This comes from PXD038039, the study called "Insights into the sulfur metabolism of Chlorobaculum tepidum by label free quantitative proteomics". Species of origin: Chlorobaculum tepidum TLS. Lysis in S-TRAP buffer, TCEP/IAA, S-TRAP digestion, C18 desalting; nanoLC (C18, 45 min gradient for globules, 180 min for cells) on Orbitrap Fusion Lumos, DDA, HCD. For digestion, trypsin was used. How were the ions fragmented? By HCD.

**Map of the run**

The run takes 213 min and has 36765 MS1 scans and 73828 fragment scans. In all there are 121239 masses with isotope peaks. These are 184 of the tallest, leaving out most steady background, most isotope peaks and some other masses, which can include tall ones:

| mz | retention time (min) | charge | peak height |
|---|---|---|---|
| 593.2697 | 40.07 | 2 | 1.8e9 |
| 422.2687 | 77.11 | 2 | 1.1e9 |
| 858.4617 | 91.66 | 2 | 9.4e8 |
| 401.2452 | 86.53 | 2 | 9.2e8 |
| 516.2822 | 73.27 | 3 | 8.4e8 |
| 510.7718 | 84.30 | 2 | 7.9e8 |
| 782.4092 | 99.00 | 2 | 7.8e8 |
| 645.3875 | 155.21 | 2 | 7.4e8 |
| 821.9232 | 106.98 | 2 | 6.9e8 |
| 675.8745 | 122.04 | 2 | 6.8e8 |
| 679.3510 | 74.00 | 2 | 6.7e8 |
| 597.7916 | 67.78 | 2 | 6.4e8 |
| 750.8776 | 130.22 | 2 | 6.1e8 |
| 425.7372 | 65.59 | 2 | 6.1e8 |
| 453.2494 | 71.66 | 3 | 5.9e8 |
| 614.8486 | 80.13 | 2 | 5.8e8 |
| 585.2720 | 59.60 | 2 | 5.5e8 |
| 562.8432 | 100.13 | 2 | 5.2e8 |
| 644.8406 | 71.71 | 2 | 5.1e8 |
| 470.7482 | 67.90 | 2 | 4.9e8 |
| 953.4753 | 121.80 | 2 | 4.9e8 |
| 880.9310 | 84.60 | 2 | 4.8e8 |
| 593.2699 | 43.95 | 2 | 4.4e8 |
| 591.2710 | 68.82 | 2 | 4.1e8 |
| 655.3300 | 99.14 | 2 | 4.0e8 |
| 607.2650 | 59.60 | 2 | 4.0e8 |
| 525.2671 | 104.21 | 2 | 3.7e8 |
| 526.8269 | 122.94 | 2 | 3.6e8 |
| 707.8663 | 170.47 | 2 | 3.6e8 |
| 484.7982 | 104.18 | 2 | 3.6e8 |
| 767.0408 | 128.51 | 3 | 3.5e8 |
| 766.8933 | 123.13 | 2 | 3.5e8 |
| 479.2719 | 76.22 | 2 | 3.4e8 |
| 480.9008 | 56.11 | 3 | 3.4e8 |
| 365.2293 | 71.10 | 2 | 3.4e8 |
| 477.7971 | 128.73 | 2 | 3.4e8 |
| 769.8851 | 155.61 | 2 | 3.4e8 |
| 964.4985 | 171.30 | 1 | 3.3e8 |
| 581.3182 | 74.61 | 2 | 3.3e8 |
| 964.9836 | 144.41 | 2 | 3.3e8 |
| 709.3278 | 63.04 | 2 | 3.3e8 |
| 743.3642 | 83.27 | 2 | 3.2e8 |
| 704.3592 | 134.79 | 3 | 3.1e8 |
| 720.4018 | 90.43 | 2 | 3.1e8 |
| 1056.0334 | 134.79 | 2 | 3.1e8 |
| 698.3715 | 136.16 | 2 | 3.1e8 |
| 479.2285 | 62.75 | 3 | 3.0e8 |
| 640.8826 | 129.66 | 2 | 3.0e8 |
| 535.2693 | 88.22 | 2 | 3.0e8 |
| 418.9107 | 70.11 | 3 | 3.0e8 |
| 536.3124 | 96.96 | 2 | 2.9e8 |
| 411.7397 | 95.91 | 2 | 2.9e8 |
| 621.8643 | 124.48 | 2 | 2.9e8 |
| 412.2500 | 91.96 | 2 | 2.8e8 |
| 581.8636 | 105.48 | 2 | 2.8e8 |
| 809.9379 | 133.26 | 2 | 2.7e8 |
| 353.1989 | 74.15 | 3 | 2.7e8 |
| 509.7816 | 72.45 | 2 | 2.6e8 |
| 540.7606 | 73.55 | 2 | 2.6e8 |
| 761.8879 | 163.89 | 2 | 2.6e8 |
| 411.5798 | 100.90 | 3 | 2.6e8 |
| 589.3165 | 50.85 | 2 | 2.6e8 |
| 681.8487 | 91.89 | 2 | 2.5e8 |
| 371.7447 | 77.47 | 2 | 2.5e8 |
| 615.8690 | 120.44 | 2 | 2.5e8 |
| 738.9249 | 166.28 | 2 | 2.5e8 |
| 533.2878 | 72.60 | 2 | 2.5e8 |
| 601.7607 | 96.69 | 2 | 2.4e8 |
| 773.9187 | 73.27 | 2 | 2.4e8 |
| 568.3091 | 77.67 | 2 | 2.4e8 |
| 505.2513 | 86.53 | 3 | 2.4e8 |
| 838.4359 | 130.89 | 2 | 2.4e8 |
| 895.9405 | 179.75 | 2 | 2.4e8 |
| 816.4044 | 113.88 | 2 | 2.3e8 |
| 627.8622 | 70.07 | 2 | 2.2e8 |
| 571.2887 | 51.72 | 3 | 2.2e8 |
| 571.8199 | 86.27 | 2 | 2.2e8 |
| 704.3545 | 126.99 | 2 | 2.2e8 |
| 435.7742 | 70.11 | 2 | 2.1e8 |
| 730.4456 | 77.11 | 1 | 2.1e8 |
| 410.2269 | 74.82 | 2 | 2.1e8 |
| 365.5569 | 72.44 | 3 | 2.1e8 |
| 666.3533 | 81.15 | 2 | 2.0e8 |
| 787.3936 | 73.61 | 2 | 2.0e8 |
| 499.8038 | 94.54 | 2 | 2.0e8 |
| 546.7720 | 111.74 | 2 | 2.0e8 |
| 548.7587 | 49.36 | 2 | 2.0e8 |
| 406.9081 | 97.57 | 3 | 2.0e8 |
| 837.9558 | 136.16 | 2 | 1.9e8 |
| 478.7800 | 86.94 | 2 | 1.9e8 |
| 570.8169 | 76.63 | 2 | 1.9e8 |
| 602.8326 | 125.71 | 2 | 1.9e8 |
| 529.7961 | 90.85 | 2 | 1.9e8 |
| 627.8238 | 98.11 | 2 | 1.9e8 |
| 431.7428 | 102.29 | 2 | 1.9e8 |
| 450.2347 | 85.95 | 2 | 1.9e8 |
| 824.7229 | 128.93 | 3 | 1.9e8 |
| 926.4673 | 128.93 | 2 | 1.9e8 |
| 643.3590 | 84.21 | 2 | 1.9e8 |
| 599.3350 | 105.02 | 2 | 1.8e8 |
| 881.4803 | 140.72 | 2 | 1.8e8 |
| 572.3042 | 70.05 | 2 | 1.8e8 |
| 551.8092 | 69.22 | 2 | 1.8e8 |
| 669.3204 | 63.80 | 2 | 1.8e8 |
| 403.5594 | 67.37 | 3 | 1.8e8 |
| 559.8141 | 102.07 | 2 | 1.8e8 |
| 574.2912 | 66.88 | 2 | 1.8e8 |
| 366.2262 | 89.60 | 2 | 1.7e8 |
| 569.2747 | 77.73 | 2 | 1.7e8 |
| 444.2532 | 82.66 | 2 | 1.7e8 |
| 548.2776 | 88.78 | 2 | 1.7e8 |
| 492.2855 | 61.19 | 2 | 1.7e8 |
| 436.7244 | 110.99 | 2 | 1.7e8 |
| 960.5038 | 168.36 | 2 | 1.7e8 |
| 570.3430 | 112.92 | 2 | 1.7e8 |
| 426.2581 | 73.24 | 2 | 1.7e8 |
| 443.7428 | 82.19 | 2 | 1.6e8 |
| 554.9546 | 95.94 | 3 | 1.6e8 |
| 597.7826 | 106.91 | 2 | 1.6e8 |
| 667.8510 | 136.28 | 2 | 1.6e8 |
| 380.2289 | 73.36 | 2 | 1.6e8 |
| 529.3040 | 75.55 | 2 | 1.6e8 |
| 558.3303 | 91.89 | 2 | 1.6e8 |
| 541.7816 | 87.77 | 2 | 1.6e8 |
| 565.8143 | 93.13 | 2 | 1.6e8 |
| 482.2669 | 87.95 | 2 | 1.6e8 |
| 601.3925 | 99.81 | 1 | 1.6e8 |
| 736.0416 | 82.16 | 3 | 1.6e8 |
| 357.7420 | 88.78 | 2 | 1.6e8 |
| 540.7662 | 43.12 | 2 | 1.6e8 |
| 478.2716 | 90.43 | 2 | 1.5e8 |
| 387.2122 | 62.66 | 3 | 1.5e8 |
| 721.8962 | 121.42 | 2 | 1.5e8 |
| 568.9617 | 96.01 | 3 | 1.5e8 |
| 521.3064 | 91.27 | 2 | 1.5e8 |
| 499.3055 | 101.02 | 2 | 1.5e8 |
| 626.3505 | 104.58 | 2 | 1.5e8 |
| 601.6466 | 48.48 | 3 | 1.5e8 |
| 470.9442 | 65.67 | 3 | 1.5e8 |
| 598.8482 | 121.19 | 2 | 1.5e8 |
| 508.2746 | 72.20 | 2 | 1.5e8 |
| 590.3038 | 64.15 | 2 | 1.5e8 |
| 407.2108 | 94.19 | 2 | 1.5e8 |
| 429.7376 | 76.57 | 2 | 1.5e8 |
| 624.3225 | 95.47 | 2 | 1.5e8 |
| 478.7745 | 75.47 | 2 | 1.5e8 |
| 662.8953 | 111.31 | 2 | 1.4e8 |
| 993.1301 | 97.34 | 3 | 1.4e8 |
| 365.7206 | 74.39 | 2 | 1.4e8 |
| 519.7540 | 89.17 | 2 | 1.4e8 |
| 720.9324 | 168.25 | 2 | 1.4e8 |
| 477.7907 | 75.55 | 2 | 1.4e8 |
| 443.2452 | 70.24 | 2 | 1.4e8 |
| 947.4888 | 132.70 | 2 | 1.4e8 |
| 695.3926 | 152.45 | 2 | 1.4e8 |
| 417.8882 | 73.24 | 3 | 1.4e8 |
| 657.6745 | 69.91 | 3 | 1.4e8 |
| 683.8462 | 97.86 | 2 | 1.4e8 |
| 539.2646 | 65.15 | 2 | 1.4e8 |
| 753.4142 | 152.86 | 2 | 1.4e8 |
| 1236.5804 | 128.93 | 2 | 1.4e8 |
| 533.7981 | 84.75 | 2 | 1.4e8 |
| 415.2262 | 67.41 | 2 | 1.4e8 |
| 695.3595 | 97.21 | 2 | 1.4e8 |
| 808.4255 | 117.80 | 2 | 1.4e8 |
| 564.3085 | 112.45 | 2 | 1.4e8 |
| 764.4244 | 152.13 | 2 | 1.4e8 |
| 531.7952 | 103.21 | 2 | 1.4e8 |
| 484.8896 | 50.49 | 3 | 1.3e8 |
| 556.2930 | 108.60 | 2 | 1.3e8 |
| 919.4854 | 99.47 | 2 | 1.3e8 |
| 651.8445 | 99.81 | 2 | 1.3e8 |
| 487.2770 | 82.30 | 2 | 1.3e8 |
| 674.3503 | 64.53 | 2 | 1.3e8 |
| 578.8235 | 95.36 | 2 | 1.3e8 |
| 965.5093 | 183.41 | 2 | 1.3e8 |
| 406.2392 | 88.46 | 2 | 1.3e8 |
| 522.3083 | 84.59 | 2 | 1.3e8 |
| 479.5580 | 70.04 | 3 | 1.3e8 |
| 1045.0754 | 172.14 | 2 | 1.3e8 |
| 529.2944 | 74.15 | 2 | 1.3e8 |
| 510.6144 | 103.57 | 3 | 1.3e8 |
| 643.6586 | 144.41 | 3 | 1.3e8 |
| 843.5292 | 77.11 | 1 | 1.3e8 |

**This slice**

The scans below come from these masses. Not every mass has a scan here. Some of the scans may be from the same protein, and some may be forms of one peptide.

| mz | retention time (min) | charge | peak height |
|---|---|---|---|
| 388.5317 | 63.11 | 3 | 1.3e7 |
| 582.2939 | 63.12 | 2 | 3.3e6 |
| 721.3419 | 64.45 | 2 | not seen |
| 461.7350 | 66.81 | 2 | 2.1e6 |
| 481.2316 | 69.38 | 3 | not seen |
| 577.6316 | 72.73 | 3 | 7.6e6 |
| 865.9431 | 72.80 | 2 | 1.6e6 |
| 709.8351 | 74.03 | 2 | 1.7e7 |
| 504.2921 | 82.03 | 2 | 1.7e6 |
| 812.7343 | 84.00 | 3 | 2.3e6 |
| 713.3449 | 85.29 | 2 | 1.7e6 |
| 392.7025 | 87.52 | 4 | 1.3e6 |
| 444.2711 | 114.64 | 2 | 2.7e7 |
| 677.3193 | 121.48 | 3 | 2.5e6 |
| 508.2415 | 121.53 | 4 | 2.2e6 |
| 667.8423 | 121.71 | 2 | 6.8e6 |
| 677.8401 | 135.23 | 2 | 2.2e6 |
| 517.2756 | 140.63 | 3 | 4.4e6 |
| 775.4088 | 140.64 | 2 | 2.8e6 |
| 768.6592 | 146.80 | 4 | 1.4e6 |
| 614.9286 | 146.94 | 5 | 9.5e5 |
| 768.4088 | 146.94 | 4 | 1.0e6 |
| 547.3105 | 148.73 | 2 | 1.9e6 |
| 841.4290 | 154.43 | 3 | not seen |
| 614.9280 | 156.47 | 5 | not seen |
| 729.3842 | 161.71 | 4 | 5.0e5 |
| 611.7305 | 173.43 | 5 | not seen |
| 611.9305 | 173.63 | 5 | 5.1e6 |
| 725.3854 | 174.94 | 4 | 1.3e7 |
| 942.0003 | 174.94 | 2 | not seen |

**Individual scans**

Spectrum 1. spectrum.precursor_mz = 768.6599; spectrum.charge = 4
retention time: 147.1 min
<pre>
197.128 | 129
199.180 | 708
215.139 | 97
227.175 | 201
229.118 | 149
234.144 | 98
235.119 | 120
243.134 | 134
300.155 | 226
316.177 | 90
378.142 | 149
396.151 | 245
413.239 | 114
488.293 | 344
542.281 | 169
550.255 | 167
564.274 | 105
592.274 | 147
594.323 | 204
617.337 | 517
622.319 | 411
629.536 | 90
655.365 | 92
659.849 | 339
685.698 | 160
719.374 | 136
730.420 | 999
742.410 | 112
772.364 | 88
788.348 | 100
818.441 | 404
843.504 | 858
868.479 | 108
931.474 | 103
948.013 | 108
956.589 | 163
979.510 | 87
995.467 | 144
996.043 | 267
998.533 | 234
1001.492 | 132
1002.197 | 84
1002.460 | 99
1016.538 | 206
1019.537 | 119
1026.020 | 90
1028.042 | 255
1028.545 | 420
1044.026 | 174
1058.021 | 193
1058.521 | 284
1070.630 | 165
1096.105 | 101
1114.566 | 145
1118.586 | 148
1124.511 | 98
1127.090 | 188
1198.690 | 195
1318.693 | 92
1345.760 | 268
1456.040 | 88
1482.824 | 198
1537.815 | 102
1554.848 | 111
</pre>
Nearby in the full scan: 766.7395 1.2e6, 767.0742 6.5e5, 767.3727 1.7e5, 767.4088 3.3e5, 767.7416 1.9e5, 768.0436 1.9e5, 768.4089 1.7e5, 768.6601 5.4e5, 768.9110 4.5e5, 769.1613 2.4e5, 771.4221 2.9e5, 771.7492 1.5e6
Annotated peaks:
488.293 y4
617.337 y5
730.420 y6
843.504 y7
956.589 y8
1070.630 y9
1198.690 y10
1345.760 y11
1482.824 y12
979.510 y17++
1028.042 y18++
685.698 y18+++
1127.090 y20++
227.175 b2
622.319 b5
719.374 b6
818.441 b7
1016.538 b9
1058.021 b19++
1114.566 b20++
996.043 y18-CH4SO++
1019.537 y18-NH3++
1118.586 y20-NH3++
998.533 b9-H2O
199.180 a2
594.323 a5
197.128 internal-PV
215.139 internal-IE-CO
235.119 internal-HP
243.134 internal-IE
378.142 internal-EEH-H2O
396.151 internal-EEH
1028.545 y18++ isotope
1058.521 b19++ isotope
Best candidate: LIEEHPVPTPSAM(ox)VAHFQNILLENAKR at M+1 [high, 98%]

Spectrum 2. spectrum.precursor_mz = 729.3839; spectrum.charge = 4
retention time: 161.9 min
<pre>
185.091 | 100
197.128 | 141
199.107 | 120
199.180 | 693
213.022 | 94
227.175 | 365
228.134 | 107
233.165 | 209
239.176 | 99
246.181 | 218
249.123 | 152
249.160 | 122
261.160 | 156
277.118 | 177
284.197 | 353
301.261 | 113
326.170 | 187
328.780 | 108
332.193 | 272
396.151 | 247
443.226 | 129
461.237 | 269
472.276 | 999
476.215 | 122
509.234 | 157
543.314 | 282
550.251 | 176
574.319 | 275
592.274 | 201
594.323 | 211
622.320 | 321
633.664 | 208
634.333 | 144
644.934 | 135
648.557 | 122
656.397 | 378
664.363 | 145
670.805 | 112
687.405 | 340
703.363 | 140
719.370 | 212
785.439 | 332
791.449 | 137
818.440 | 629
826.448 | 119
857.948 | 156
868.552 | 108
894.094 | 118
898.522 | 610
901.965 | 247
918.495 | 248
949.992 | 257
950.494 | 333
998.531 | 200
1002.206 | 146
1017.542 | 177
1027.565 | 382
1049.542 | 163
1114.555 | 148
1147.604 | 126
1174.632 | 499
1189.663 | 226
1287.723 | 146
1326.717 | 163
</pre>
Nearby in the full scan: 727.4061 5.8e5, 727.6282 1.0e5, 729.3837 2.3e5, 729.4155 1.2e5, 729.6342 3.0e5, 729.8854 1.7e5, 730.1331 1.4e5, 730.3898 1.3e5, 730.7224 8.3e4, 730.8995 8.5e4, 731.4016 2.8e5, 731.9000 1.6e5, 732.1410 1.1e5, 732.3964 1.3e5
Annotated peaks:
332.193 y3
461.237 y4
574.319 y5
687.405 y6
1189.663 y10
1326.717 y11
857.948 y15++
949.992 y17++
633.664 y17+++
227.175 b2
622.320 b5
719.370 b6
818.440 b7
1114.555 b20++
443.226 y4-H2O
998.531 b9-H2O
199.180 a2
594.323 a5
396.151 internal-EEH
509.234 internal-IEEH
950.494 y17++ isotope
Best candidate: LIEEHPVPTPSAM(ox)VAHFQNILLENAK [fairly high, 90%]
Further peaks fit a co-eluting peptide: VALFELELAPEVK [z=2] - y2 246.181, b3 284.197, y4 472.276, y5 543.314, y6 656.397, y7 785.439, y8 898.522, y9 1027.565, y10 1174.632, y11 1287.723

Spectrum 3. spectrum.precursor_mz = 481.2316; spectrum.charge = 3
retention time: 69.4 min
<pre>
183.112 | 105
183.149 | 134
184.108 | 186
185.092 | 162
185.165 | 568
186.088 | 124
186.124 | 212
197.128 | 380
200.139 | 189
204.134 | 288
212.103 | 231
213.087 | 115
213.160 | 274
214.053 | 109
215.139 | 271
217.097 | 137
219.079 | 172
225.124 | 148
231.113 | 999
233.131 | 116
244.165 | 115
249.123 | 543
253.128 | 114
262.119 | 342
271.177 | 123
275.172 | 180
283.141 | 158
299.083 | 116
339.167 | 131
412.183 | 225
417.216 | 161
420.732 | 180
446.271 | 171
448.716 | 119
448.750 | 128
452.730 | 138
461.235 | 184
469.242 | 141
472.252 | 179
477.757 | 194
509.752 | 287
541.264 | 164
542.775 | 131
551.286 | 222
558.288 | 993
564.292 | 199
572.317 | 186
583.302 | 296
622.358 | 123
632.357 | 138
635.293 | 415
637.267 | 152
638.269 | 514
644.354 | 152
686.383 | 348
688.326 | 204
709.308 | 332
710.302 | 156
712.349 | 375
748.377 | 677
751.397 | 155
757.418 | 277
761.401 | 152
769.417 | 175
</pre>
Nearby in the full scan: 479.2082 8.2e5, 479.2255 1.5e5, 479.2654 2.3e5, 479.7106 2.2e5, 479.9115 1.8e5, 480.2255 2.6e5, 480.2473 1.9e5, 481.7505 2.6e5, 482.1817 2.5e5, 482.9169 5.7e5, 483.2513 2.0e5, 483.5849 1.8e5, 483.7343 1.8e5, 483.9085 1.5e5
Annotated peaks:
461.235 y4
558.288 y5
686.383 y6
417.216 y7++
452.730 y8++
509.752 y9++
541.264 y5-NH3
769.417 y7-CH4SO
420.732 y8-CH4SO++
477.757 y9-CH4SO++
249.123 a2
Best candidate: EFFNAM(ox)KPNAEK [high, 99%]

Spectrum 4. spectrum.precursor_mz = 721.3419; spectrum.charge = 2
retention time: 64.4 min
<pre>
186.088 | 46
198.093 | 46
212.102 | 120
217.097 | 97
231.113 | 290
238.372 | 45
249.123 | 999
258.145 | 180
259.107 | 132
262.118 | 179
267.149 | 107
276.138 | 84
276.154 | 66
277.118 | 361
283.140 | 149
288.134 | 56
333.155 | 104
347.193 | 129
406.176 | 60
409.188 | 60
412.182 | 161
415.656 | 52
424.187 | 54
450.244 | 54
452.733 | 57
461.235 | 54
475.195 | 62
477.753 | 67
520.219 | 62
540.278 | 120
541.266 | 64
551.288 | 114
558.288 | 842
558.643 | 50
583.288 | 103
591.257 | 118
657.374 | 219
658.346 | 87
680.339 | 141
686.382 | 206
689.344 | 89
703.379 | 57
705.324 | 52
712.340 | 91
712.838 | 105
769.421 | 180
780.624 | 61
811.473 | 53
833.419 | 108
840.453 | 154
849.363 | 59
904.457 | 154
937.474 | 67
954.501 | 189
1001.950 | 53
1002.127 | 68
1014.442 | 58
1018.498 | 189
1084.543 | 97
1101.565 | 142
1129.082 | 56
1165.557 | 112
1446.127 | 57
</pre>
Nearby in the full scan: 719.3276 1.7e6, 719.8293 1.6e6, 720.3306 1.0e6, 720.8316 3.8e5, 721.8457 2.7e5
Same neutral mass as scan 3, in a different charge state, but 5 min earlier. Shared peaks include that scan's y4, y5, y6 and y8++.
Annotated peaks:
276.154 y2
347.193 y3
461.235 y4
558.288 y5
686.382 y6
833.419 y7
904.457 y8
452.733 y8++
1018.498 y9
1165.557 y10
583.288 y10++
277.118 b2
424.187 b3
258.145 y2-H2O
540.278 y5-H2O
541.266 y5-NH3
769.421 y7-CH4SO
840.453 y8-CH4SO
954.501 y9-CH4SO
1101.565 y10-CH4SO
551.288 y10-CH4SO++
259.107 b2-H2O
406.176 b3-H2O
520.219 b4-H2O
591.257 b5-H2O
249.123 a2
689.344 parent-CH4SO++
712.340 parent-H2O++
186.088 internal-NA
212.102 internal-PN
262.118 internal-FN
276.138 internal-M(ox)K
283.140 internal-PNA
333.155 internal-FNA
409.188 internal-FFN
412.182 internal-PNAE
712.838 parent-H2O++ isotope
Best candidate: EFFNAM(ox)KPNAEK [high, 99%]

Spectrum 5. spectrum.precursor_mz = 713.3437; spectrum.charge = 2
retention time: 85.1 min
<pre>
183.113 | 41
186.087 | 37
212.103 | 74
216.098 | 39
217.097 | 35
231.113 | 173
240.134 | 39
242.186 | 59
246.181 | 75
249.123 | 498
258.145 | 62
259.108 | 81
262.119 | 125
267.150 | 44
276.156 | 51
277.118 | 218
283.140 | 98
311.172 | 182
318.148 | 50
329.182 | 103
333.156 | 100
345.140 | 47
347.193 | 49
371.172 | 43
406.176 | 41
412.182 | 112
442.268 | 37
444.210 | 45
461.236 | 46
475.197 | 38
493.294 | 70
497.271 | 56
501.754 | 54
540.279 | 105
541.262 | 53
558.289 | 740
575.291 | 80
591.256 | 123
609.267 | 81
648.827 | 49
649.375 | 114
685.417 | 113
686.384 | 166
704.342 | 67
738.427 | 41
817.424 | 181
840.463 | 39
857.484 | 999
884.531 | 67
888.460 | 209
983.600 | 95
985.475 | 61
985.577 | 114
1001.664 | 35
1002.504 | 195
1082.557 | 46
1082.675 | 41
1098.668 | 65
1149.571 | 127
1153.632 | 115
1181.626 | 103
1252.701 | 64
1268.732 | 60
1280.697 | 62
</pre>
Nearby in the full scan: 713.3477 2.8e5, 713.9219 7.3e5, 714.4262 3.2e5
Against scan 4, the neutral mass is about 16.00 Da lighter. Shared peaks include scan 4's b2, y2, y3, y4, y5 and y6. Moved by the same mass, divided by the ion's charge: that scan's y7 to 817.424, y8 to 888.460, y9 to 1002.504, y10 to 1149.571, y10++ to 575.291.
Annotated peaks:
276.156 y2
347.193 y3
461.236 y4
558.289 y5
686.384 y6
817.424 y7
888.460 y8
1002.504 y9
501.754 y9++
1149.571 y10
575.291 y10++
648.827 y11++
277.118 b2
609.267 b5
258.145 y2-H2O
329.182 y3-H2O
444.210 y4-NH3
540.279 y5-H2O
541.262 y5-NH3
985.475 y9-NH3
259.108 b2-H2O
406.176 b3-H2O
591.256 b5-H2O
249.123 a2
704.342 parent-H2O++
186.087 internal-NA
212.103 internal-PN
262.119 internal-FN
283.140 internal-PNA
333.156 internal-FNA
412.182 internal-PNAE
Best candidate: EFFNAMKPNAEK [high, 99%]

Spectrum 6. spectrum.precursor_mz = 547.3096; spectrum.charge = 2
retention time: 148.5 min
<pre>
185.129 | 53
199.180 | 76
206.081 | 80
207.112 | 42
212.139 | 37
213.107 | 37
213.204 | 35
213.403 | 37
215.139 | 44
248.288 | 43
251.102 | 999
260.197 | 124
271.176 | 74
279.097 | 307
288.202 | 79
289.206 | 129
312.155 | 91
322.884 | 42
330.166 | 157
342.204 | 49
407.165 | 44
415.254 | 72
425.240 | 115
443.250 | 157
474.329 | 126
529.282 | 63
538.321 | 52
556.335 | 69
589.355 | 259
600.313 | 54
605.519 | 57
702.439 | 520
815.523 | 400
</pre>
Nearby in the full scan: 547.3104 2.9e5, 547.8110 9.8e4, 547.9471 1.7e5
Annotated peaks:
260.197 y2
474.329 y4
589.355 y5
702.439 y6
815.523 y7
279.097 b2
251.102 a2
215.139 internal-TI
312.155 internal-IDT-H2O
330.166 internal-IDT
342.204 internal-IID
443.250 internal-IIDT
Best candidate: DYIIDTILK [high, 99%]

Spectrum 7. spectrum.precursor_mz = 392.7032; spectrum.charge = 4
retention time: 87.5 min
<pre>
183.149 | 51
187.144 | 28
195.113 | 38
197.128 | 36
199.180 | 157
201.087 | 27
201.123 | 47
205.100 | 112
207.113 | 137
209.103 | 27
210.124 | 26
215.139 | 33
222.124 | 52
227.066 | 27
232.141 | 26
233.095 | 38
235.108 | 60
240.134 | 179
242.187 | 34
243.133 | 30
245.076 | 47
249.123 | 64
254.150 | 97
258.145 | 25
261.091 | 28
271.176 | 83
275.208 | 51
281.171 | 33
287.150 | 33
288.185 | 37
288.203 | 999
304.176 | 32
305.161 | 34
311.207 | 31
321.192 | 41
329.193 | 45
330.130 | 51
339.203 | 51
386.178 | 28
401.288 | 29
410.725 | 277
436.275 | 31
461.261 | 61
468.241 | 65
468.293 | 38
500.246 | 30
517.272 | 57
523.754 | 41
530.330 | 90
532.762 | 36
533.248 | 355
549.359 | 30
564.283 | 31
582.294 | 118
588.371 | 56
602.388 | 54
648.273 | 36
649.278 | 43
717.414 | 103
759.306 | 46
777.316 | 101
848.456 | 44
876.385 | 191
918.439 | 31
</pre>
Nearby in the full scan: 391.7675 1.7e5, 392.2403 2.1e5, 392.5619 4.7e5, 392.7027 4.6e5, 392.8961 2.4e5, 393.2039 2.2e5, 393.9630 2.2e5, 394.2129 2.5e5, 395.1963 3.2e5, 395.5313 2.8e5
Annotated peaks:
288.203 y2
517.272 y4
410.725 y6++
468.241 y7++
532.762 y8++
582.294 y9++
271.176 y2-NH3
500.246 y4-NH3
918.439 y7-NH3
523.754 y8-H2O++
249.123 a2
386.178 internal-RND
533.248 internal-DFRN
Best candidate: FEKVEDFRNDIR [high, 99%]

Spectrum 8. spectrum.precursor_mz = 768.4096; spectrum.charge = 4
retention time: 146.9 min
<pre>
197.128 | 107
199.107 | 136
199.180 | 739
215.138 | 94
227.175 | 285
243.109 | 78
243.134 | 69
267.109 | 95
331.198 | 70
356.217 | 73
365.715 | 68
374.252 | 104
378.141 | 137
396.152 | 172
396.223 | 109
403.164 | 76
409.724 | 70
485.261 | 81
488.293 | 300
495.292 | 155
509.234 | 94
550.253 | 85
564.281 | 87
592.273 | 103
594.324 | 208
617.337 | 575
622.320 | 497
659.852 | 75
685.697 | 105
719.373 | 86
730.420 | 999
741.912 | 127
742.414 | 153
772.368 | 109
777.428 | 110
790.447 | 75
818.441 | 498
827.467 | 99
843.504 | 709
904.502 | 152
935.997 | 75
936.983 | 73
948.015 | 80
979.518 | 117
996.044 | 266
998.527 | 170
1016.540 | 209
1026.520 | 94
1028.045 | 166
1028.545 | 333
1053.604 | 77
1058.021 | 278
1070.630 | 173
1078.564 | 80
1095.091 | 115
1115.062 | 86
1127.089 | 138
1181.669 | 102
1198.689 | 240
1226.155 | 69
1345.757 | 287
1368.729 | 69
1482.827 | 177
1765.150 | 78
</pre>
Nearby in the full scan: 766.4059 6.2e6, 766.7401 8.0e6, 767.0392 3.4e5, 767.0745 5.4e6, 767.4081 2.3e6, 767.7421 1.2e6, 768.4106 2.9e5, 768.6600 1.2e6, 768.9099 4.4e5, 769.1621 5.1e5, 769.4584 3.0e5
Relative to scan 2, this peptide measures about 156.10 Da heavier. The peaks in common include that scan's b2, b5, b6 and b7. Moved by the same mass: scan 2's y3 to 488.293 (y4 here), y4 to 617.337 (y5 here), y5 to 730.420 (y6 here), y6 to 843.504 (y7 here), y10 to 1345.757 (y11 here).
Annotated peaks:
374.252 y3
488.293 y4
617.337 y5
730.420 y6
365.715 y6++
843.504 y7
1070.630 y9
1198.689 y10
1345.757 y11
1482.827 y12
741.912 y12++
777.428 y13++
935.997 y16++
979.518 y17++
1028.045 y18++
685.697 y18+++
1078.564 y19++
1127.089 y20++
227.175 b2
356.217 b3
485.261 b4
622.320 b5
719.373 b6
818.441 b7
409.724 b7++
1016.540 b9
1058.021 b19++
1053.604 y9-NH3
1181.669 y10-NH3
996.044 y18-CH4SO++
1095.091 y20-CH4SO++
998.527 b9-H2O
199.180 a2
594.324 a5
790.447 a7
197.128 internal-PV
199.107 internal-PT
215.138 internal-IE-CO
243.109 internal-QN
243.134 internal-IE
267.109 internal-EH
378.141 internal-EEH-H2O
396.152 internal-EEH
403.164 internal-PSAM(ox)
509.234 internal-IEEH
742.414 y12++ isotope
1028.545 y18++ isotope
Best candidate: LIEEHPVPTPSAM(ox)VAHFQNILLENAKR [high, 99%]

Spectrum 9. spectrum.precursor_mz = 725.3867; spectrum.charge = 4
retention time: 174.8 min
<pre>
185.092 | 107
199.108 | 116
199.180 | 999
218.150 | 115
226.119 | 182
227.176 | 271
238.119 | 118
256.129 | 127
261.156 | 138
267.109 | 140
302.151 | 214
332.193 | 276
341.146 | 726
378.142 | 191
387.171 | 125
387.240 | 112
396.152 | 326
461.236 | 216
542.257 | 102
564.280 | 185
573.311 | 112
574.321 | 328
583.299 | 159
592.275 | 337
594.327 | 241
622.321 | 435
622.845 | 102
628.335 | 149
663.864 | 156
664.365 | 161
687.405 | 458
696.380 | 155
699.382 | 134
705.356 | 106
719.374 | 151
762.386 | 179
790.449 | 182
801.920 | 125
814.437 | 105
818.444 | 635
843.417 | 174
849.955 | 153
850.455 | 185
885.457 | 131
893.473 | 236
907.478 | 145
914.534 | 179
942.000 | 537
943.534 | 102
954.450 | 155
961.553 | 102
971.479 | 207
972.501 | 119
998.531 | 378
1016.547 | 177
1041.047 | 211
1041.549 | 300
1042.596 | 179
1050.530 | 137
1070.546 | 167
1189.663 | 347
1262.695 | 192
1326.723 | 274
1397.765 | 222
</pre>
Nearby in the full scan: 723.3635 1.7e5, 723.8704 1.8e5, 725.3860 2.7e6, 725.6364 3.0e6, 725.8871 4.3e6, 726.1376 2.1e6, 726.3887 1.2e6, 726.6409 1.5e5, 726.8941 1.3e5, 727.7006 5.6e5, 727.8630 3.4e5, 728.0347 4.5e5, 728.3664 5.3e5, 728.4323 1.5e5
Relative to scan 2, the neutral mass is about 15.99 Da lighter. The peaks in common include that scan's b6, b7, y3, y4, y5, y6, y10 and y11. Moved by the same mass, divided by the ion's charge: scan 2's y15++ to 849.955, y17++ to 942.000, y17+++ to 628.335.
Annotated peaks:
218.150 y2
332.193 y3
461.236 y4
574.321 y5
687.405 y6
914.534 y8
1042.596 y9
1189.663 y10
1326.723 y11
663.864 y11++
1397.765 y12
699.382 y12++
814.437 y14++
849.955 y15++
893.473 y16++
942.000 y17++
628.335 y17+++
1041.047 y19++
227.176 b2
622.321 b5
719.374 b6
818.444 b7
1016.547 b9
998.531 b9-H2O
199.180 a2
594.327 a5
790.449 a7
185.092 internal-PS
199.108 internal-PT
238.119 internal-PSA-H2O
256.129 internal-PSA
267.109 internal-EH
378.142 internal-EEH-H2O
387.171 internal-PSAM
396.152 internal-EEH
664.365 y11++ isotope
850.455 y15++ isotope
1041.549 y19++ isotope
Best candidate: LIEEHPVPTPSAMVAHFQNILLENAK [high, 99%]
Further peaks fit a co-eluting peptide: IPGFPIVLHGASSVPQDLVQM(ox)INAHGGK [z=4] - y3 261.156, y6 583.299, y7 696.380, y8 843.417, y9 971.479, y10 1070.546

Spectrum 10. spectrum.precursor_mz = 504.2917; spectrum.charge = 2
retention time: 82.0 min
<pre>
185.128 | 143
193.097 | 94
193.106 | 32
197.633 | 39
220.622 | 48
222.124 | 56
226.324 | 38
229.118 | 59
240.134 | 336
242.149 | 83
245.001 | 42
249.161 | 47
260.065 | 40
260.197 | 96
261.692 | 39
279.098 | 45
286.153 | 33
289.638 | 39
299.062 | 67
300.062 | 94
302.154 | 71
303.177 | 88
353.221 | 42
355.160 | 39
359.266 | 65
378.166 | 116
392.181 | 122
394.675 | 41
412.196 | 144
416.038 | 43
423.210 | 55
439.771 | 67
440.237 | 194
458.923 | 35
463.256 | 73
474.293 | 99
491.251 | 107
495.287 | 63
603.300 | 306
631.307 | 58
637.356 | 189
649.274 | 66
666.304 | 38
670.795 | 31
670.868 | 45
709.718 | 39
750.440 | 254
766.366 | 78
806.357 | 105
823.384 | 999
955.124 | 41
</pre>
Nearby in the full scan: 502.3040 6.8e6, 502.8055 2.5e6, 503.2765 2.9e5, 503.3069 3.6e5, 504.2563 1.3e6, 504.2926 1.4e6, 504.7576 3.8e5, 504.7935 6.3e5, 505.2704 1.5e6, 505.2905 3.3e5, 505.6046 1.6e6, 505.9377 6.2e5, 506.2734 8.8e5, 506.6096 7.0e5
Annotated peaks:
260.197 y2
359.266 y3
474.293 y4
637.356 y5
750.440 y6
439.771 y7++
240.134 b2-H2O
353.221 b3-H2O
631.307 b5-H2O
495.287 parent-H2O++
378.166 internal-YDV
392.181 internal-IYD
491.251 internal-IYDV
Best candidate: EKIYDVIK [high, 99%]

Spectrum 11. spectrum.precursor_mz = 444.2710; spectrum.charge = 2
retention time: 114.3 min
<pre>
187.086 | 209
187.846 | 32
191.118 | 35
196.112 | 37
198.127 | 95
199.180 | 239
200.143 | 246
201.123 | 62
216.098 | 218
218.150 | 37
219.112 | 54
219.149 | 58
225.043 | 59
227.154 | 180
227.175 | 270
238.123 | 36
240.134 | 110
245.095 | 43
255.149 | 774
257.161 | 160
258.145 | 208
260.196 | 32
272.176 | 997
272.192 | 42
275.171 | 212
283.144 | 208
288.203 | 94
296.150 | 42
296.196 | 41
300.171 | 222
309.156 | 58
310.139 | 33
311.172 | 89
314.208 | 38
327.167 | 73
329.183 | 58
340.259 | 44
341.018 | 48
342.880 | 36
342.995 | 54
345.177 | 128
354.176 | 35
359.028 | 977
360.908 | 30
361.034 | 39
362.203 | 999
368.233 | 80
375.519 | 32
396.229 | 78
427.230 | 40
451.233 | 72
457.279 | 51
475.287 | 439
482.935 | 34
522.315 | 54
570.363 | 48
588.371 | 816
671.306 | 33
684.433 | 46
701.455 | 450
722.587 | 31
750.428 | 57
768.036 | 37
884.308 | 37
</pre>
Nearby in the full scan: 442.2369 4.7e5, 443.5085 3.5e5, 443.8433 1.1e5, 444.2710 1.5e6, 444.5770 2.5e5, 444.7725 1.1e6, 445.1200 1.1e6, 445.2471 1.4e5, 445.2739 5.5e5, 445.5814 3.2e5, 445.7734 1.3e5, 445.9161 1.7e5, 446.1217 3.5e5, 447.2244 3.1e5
Annotated peaks:
275.171 y2
362.203 y3
475.287 y4
588.371 y5
701.455 y6
300.171 b2
257.161 y2-H2O
258.145 y2-NH3
345.177 y3-NH3
457.279 y4-H2O
570.363 y5-H2O
684.433 y6-NH3
272.176 a2
199.180 internal-LL-CO
201.123 internal-IS
216.098 internal-SQ
227.175 internal-LL
296.196 internal-LIS-H2O
311.172 internal-ISQ-H2O
314.208 internal-LIS
329.183 internal-ISQ
340.259 internal-LLI
Best candidate: WLLISQK [high, 99%]

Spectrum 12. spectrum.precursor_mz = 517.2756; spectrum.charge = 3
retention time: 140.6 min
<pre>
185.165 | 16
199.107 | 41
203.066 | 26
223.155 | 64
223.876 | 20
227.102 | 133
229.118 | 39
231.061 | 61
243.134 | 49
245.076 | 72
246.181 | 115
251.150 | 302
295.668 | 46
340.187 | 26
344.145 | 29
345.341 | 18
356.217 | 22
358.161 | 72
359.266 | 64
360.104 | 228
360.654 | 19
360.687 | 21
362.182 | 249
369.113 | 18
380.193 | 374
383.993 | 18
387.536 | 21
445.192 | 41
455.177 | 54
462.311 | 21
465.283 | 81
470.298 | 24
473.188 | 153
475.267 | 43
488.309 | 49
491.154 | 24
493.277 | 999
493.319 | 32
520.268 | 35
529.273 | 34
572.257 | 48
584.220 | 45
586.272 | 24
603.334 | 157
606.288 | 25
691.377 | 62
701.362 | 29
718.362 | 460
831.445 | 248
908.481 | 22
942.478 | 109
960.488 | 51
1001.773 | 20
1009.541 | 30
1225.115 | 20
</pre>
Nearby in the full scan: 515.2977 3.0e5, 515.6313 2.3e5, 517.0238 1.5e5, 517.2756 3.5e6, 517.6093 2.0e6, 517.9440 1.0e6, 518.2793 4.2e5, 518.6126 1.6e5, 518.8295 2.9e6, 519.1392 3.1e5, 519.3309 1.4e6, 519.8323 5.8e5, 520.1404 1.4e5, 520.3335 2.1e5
Annotated peaks:
246.181 y2
359.266 y3
488.309 y4
603.334 y5
718.362 y6
831.445 y7
960.488 y8
529.273 y9++
251.150 b2
380.193 b3
493.277 b4
295.668 b5++
470.298 y4-H2O
942.478 y8-H2O
520.268 y9-H2O++
362.182 b3-H2O
475.267 b4-H2O
701.362 b6-H2O
223.155 a2
465.283 a4
199.107 internal-PE-CO
203.066 internal-DD-CO
227.102 internal-PE
229.118 internal-LD
231.061 internal-DD
243.134 internal-LE
245.076 internal-DE
340.187 internal-ELP
344.145 internal-LDD
356.217 internal-LEL
358.161 internal-ELD
360.104 internal-DDE
473.188 internal-ELDD
Best candidate: HLELPELDDELVK [high, 99%]

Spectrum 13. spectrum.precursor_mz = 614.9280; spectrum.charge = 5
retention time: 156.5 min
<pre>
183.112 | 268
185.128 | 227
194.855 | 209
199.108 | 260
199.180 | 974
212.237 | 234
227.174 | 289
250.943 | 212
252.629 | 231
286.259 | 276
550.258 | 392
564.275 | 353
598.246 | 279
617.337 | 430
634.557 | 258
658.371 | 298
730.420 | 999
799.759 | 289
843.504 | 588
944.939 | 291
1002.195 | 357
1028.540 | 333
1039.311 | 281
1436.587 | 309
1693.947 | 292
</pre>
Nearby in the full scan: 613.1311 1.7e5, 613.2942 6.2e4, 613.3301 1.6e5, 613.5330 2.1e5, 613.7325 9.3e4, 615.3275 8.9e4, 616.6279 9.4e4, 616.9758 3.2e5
Same neutral mass as scan 8, in a different charge state, but 10 min later. The peaks in common include scan 8's b2, y5, y6 and y7.
Annotated peaks:
617.337 y5
730.420 y6
843.504 y7
227.174 b2
199.180 a2
Best candidate: LIEEHPVPTPSAM(ox)VAHFQNILLENAKR [low, 60%] or something else [low, 40%]

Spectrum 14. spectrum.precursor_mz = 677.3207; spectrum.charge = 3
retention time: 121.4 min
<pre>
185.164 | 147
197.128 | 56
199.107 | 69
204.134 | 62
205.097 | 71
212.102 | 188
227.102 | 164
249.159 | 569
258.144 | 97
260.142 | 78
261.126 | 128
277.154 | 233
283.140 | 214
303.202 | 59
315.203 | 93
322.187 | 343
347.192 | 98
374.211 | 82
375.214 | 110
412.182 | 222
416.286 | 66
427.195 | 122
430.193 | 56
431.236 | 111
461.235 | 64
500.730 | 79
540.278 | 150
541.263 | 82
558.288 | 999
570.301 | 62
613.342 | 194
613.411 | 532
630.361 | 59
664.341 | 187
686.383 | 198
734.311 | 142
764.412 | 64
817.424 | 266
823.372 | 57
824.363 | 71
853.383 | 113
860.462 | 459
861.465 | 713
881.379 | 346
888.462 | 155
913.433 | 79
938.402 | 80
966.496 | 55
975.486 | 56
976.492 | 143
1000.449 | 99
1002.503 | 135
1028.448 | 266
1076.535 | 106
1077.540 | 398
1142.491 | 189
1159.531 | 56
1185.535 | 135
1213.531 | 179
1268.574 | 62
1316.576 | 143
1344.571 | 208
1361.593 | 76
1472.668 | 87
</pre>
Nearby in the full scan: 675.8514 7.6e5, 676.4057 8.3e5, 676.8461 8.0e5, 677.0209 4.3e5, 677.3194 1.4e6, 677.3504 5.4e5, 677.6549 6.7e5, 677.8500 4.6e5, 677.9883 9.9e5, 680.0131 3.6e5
Compared with scan 5, this peptide measures about 604.27 Da heavier. Recurring here: scan 5's y3, y4, y5, y6, y7, y8 and y9. Shifted by that mass: scan 5's b2 to 881.379 (b7 here), b5 to 1213.531 (b10 here).
Annotated peaks:
347.192 y3
461.235 y4
558.288 y5
686.383 y6
817.424 y7
888.462 y8
1002.503 y9
913.433 y15++
205.097 b2
734.311 b6
881.379 b7
1028.448 b8
1142.491 b9
1213.531 b10
1344.571 b11
1472.668 b12
258.144 y2-H2O
540.278 y5-H2O
541.263 y5-NH3
853.383 a7
1000.449 a8
1185.535 a10
1316.576 a11
283.140 internal-PNA
412.182 internal-PNAE
Best candidate: GFDEREFFNAMKPNAEK [high, 99%]
Further peaks fit a co-eluting peptide: YLTDPVGAVDFR [z=2] - b2 277.154, y2 322.187, y6 664.341, y8 860.462, y9 975.486, y10 1076.535

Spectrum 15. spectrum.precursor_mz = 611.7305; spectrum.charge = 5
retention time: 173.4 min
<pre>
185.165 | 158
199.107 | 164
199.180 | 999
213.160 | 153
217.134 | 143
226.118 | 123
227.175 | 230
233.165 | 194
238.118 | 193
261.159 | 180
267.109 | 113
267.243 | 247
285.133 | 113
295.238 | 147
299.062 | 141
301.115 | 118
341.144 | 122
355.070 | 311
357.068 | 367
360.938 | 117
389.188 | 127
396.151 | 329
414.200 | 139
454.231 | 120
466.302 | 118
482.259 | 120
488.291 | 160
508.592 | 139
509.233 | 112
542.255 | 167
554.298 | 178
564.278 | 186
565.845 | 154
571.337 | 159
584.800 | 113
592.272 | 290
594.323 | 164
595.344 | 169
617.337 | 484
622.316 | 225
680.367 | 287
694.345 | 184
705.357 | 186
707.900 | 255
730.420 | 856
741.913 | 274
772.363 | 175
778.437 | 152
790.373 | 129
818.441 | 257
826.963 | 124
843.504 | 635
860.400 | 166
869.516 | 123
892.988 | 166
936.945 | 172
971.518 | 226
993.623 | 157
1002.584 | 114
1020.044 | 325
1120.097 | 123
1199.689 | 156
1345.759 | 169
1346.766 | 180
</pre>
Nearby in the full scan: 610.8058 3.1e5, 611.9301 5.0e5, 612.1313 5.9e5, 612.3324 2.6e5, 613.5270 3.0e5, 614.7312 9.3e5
Against scan 8, this peptide measures about 15.99 Da lighter. Shared peaks include that scan's b5, b7, y4, y5, y6, y7, y11 and y12++. Shifted by that mass, divided by the ion's charge: that scan's y17++ to 971.518, y18++ to 1020.044, y18+++ to 680.367.
Annotated peaks:
488.291 y4
617.337 y5
730.420 y6
843.504 y7
1345.759 y11
741.913 y12++
826.963 y14++
971.518 y17++
1020.044 y18++
680.367 y18+++
227.175 b2
622.316 b5
818.441 b7
199.180 a2
594.323 a5
389.188 internal-SAMV
396.151 internal-EEH
454.231 internal-PTPSA
509.233 internal-IEEH
1346.766 y11 isotope
Best candidate: LIEEHPVPTPSAMVAHFQNILLENAKR [fairly high, 90%]

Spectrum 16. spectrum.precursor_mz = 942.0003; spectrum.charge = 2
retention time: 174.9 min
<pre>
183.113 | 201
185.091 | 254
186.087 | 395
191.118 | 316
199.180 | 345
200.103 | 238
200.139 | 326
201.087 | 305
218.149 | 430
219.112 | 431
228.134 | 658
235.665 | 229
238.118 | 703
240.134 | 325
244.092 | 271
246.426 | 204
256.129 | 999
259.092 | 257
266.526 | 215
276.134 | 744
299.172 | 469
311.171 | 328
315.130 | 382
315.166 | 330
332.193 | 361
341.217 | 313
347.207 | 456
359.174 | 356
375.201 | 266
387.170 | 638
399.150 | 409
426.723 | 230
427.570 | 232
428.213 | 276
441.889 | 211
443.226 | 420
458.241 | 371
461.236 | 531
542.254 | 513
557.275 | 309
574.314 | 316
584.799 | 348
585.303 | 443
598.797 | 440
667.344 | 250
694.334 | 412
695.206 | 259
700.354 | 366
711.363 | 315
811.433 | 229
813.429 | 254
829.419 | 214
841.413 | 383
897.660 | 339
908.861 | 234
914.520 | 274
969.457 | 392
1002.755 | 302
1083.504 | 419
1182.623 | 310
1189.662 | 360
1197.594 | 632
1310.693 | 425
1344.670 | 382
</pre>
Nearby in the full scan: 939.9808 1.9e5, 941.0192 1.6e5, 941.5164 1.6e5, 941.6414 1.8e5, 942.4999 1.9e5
Compared with scan 9, this peptide measures about 1015.53 Da lighter. Recurring here: scan 9's y2, y3, y4, y5 and y10.
Annotated peaks:
218.149 y2
332.193 y3
461.236 y4
574.314 y5
1189.662 y10
185.091 b2
256.129 b3
387.170 b4
557.275 b6
694.334 b7
969.457 b9
1083.504 b10
542.254 b10++
598.797 b11++
200.139 y2-H2O
315.166 y3-NH3
443.226 y4-H2O
238.118 b3-H2O
228.134 a3
359.174 a4
315.130 internal-ENA
341.217 internal-NIL
428.213 internal-LENA
Best candidate: PSAMVAHFQNILLENAK [high, 99%]

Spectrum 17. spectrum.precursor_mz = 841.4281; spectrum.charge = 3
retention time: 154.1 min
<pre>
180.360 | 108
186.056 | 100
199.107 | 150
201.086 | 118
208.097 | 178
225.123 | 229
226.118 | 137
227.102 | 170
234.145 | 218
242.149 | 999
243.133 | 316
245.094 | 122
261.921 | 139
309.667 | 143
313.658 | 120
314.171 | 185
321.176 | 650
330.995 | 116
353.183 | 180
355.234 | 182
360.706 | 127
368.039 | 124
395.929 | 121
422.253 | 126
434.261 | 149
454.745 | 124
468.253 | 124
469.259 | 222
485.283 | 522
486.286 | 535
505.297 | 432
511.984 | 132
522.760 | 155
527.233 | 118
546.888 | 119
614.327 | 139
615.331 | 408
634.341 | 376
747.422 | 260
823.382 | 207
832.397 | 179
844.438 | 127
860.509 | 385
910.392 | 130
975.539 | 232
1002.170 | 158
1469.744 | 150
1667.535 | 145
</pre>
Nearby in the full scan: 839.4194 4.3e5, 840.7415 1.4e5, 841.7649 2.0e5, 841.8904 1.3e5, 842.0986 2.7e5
Annotated peaks:
234.145 y2
321.176 y3
434.261 y4
505.297 y5
634.341 y6
747.422 y7
860.509 y8
975.539 y9
242.149 b2
355.234 b3
225.123 b2-NH3
823.382 b14-NH3++
201.086 internal-EA
243.133 internal-LE
314.171 internal-LEA
Best candidate: LQLQAHFSDKSEYDLLEAISSK [fairly high, 90%]

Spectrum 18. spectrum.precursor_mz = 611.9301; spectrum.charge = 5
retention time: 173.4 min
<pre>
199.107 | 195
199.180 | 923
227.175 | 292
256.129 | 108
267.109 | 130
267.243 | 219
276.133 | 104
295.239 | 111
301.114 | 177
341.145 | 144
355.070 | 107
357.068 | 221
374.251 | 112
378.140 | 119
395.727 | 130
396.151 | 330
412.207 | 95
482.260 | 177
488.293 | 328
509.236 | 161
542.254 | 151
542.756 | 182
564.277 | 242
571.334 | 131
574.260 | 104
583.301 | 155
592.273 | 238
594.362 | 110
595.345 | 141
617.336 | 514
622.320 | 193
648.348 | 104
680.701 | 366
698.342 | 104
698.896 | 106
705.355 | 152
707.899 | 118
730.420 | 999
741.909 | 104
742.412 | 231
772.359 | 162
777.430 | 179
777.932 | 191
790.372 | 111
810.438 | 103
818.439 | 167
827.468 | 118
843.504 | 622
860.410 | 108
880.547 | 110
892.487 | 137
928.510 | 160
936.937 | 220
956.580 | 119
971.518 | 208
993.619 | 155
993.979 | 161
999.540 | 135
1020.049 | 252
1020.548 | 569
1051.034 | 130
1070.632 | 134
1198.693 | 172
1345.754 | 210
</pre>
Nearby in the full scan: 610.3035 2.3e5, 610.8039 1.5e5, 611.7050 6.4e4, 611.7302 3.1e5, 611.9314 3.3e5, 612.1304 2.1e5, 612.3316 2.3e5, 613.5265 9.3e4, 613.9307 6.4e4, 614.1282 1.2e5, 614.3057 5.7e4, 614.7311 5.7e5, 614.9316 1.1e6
Annotated peaks:
374.251 y3
488.293 y4
617.336 y5
730.420 y6
843.504 y7
956.580 y8
1070.632 y9
1198.693 y10
1345.754 y11
741.909 y12++
777.430 y13++
892.487 y15++
971.518 y17++
1020.049 y18++
227.175 b2
622.320 b5
818.439 b7
199.180 a2
199.107 internal-PT
256.129 internal-PSA
267.109 internal-EH
276.133 internal-FQ
378.140 internal-EEH-H2O
396.151 internal-EEH
509.236 internal-IEEH
742.412 y12++ isotope
777.932 y13++ isotope
1020.548 y18++ isotope
Best candidate: LIEEHPVPTPSAMVAHFQNILLENAKR at M+1 [high, 99%]

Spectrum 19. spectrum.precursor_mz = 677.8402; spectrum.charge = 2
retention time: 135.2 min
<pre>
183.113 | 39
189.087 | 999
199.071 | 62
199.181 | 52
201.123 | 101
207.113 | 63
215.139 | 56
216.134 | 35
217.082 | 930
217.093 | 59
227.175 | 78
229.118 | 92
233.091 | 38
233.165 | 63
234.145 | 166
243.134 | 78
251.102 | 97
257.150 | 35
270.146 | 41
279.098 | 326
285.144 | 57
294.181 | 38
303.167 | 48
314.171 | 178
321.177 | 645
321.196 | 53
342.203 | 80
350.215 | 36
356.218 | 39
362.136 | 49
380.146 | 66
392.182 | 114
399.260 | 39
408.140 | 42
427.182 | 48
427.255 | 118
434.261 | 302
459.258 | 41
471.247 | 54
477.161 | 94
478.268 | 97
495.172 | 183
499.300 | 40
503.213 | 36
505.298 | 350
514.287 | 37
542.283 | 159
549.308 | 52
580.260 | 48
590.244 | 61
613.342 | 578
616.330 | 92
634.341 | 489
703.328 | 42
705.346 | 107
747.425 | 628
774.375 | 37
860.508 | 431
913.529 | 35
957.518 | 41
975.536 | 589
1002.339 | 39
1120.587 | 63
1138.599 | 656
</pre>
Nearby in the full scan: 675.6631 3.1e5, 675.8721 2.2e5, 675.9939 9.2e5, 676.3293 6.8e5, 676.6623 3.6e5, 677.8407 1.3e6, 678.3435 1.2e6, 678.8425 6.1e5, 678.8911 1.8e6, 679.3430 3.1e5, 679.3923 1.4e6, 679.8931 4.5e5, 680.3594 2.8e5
Relative to scan 17, this peptide measures about 1167.60 Da lighter. Shared peaks include scan 17's y2, y3, y4, y5, y6, y7, y8 and y9.
Annotated peaks:
234.145 y2
321.177 y3
434.261 y4
505.298 y5
634.341 y6
747.425 y7
860.508 y8
975.536 y9
1138.599 y10
217.082 b2
380.146 b3
495.172 b4
216.134 y2-H2O
303.167 y3-H2O
616.330 y6-H2O
957.518 y9-H2O
1120.587 y10-H2O
199.071 b2-H2O
362.136 b3-H2O
477.161 b4-H2O
590.244 b5-H2O
703.328 b6-H2O
189.087 a2
183.113 internal-IS-H2O
199.181 internal-LL-CO
201.123 internal-IS
215.139 internal-LE-CO
227.175 internal-LL
229.118 internal-DL
243.134 internal-LE
251.102 internal-YD-CO
279.098 internal-YD
314.171 internal-LEA
342.203 internal-DLL
356.218 internal-LLE
392.182 internal-YDL
408.140 internal-EYD
427.255 internal-LLEA
471.247 internal-DLLE
Best candidate: SEYDLLEAISSK [high, 99%]

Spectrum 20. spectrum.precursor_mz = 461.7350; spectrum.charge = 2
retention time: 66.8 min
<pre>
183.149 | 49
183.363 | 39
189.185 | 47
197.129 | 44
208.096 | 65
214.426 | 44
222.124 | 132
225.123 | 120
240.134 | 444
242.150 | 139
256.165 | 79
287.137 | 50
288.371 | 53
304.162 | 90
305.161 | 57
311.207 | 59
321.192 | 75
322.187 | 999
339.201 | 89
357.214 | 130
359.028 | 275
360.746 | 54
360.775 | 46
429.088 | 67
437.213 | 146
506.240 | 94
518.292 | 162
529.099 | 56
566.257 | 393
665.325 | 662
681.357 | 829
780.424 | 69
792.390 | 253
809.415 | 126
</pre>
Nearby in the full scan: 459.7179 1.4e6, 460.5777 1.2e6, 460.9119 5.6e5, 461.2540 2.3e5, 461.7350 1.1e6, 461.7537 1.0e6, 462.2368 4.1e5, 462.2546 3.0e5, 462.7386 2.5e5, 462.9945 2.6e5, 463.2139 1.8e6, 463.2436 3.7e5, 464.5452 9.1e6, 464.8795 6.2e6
Annotated peaks:
322.187 y2
437.213 y3
566.257 y4
665.325 y5
357.214 b3
305.161 y2-NH3
240.134 b2-H2O
339.201 b3-H2O
Best candidate: EKVEDFR [high, 98%]

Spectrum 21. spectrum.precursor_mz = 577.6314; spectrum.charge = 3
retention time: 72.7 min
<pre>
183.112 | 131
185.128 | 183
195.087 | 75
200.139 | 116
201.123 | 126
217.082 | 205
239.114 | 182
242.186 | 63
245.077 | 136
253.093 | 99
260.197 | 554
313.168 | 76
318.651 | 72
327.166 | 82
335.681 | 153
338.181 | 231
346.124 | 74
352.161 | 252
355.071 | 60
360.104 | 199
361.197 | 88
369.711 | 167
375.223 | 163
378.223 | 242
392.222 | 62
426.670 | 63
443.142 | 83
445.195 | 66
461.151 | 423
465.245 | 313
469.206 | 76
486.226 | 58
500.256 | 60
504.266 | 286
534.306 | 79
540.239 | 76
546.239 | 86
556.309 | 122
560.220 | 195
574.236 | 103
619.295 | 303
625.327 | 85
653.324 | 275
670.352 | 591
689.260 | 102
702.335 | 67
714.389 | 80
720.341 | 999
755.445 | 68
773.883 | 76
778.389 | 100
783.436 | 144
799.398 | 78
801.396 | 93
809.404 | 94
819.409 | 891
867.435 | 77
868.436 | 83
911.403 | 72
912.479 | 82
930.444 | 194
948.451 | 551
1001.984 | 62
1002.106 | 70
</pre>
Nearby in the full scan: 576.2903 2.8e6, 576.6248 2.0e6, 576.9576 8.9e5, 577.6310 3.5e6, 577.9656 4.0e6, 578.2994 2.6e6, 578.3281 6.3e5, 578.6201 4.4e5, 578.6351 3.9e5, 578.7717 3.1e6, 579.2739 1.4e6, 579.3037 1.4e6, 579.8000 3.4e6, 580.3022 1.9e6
Annotated peaks:
260.197 y2
375.223 y3
504.266 y4
619.295 y5
720.341 y6
819.409 y7
948.451 y8
773.883 y13++
809.404 y14++
185.128 b2
556.309 b5
670.352 b6
335.681 b6++
783.436 b7
392.222 b7++
912.479 b8
242.186 y2-H2O
702.335 y6-H2O
352.161 y6-NH3++
801.396 y7-H2O
930.444 y8-H2O
653.324 b6-NH3
327.166 b6-NH3++
755.445 a7
183.112 internal-VT-H2O
200.139 internal-AK
201.123 internal-VT
217.082 internal-TD
245.077 internal-DE
346.124 internal-TDE
360.104 internal-DED
445.195 internal-EVTD
461.151 internal-TDED
Best candidate: IAKENNLEVTDEDIK [high, 99%]

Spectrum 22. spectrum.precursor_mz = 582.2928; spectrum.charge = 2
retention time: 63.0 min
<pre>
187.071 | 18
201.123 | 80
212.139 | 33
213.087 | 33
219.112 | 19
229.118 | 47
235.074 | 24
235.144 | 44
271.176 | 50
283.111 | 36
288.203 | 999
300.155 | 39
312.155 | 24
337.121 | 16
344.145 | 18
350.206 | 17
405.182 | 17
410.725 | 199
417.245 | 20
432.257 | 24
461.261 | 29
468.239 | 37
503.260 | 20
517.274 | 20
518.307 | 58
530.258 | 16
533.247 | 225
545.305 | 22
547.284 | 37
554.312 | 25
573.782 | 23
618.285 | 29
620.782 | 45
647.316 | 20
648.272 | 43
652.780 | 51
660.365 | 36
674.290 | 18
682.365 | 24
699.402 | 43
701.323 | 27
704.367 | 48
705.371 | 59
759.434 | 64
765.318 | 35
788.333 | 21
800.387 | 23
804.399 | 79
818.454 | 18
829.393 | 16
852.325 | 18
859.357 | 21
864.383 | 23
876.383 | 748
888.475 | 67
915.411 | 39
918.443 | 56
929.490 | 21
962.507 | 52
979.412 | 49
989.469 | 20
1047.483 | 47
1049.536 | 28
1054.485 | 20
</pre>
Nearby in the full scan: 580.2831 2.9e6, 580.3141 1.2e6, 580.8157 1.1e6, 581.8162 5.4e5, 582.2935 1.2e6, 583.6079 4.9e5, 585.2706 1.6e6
Relative to scan 7, the neutral mass is about 404.21 Da lighter. Recurring here: that scan's y2, y4, y6++ and y7++.
Annotated peaks:
288.203 y2
517.274 y4
410.725 y6++
468.239 y7++
229.118 b2
344.145 b3
647.316 b5
876.383 b7
989.469 b8
271.176 y2-NH3
918.443 y7-NH3
1047.483 y8-NH3
859.357 b7-NH3
201.123 a2
573.782 parent-NH3++
533.247 internal-DFRN
Best candidate: VEDFRNDIR [high, 99%]
Further peaks fit a co-eluting peptide: ETVLGESSDM(ox)HQEIR [z=3] - y3 417.245, y4 545.305, y5 682.365, y6 829.393

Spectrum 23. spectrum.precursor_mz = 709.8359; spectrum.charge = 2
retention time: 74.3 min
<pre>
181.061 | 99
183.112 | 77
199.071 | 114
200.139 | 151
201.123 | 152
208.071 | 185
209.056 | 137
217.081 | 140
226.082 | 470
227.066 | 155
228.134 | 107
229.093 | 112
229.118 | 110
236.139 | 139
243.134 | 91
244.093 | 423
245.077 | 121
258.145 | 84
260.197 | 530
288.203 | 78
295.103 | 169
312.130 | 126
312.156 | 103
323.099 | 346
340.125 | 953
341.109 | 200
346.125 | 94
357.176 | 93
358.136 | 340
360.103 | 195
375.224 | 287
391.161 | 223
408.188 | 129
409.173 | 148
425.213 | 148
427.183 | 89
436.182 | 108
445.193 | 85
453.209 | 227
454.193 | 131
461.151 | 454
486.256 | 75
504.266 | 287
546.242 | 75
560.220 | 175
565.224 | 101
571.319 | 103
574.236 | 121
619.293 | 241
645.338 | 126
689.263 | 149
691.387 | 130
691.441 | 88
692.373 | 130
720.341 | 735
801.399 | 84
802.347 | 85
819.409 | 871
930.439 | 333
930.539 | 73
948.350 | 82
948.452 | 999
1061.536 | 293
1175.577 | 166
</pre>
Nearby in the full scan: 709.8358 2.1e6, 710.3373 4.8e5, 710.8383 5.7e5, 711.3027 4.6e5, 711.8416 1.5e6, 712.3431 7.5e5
Relative to scan 21, this peptide measures about 312.22 Da lighter. Shared peaks include that scan's y2, y3, y4, y5, y6, y7 and y8. Shifted by that mass: that scan's b5 to 244.093 (b2 here), b6 to 358.136 (b3 here).
Annotated peaks:
260.197 y2
375.224 y3
504.266 y4
619.293 y5
720.341 y6
819.409 y7
948.452 y8
1061.536 y9
1175.577 y10
244.093 b2
358.136 b3
486.256 y4-H2O
801.399 y7-H2O
930.439 y8-H2O
226.082 b2-H2O
227.066 b2-NH3
340.125 b3-H2O
341.109 b3-NH3
453.209 b4-H2O
454.193 b4-NH3
183.112 internal-VT-H2O
199.071 internal-TD-H2O
200.139 internal-NL-CO
201.123 internal-VT
217.081 internal-TD
228.134 internal-NL
229.093 internal-NN
229.118 internal-EV
243.134 internal-LE
245.077 internal-DE
346.125 internal-TDE
357.176 internal-NLE
360.103 internal-DED
445.193 internal-EVTD
461.151 internal-TDED
Best candidate: ENNLEVTDEDIK [high, 99%]

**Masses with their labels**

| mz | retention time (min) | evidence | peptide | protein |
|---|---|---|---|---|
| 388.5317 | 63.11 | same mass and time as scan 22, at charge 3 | VEDFRNDIR | tig |
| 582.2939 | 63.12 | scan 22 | VEDFRNDIR | tig |
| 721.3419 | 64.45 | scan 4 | EFFNAM(ox)KPNAEK | tig |
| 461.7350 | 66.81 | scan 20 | EKVEDFR | tig |
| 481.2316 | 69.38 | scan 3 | EFFNAM(ox)KPNAEK | tig |
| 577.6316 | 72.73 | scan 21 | IAKENNLEVTDEDIK | tig |
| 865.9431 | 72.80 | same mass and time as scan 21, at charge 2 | IAKENNLEVTDEDIK | tig |
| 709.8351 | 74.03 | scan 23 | ENNLEVTDEDIK | tig |
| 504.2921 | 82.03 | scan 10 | EKIYDVIK | tig |
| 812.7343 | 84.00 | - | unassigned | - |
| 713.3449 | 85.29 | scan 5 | EFFNAMKPNAEK | tig |
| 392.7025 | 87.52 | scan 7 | FEKVEDFRNDIR | tig |
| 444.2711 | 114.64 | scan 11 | WLLISQK | tig |
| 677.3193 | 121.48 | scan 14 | GFDEREFFNAMKPNAEK | tig |
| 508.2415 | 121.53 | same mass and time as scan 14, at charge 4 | GFDEREFFNAMKPNAEK | tig |
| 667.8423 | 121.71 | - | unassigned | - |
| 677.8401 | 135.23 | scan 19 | SEYDLLEAISSK | tig |
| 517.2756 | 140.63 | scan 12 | HLELPELDDELVK | tig |
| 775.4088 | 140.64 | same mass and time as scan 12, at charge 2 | HLELPELDDELVK | tig |
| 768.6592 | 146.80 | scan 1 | LIEEHPVPTPSAM(ox)VAHFQNILLENAKR at M+1 | tig |
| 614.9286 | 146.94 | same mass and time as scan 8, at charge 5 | LIEEHPVPTPSAM(ox)VAHFQNILLENAKR | tig |
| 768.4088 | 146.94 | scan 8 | LIEEHPVPTPSAM(ox)VAHFQNILLENAKR | tig |
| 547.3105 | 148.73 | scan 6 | DYIIDTILK | tig |
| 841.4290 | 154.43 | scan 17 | LQLQAHFSDKSEYDLLEAISSK | tig |
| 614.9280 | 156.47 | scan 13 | LIEEHPVPTPSAM(ox)VAHFQNILLENAKR (uncertain) | tig, if the peptide is right |
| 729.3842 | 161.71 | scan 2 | LIEEHPVPTPSAM(ox)VAHFQNILLENAK | tig |
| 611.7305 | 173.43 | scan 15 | LIEEHPVPTPSAMVAHFQNILLENAKR | tig |
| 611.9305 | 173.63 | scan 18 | LIEEHPVPTPSAMVAHFQNILLENAKR at M+1 | tig |
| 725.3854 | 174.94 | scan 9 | LIEEHPVPTPSAMVAHFQNILLENAK | tig |
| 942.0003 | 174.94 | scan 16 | PSAMVAHFQNILLENAK | tig |

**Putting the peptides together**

- Scans 1, 2, 3, 4, 5, 6, 7, 8, 9, 10, 11, 12, 14, 15, 16, 17, 18, 19, 20, 21, 22 and 23: 16 peptides of Trigger factor (tig, Q8KB57). These scans cover residues 236-248, 255-315, 324-340, 344-365 and 394-410 of its 426 residues. Scan 13 may belong here too.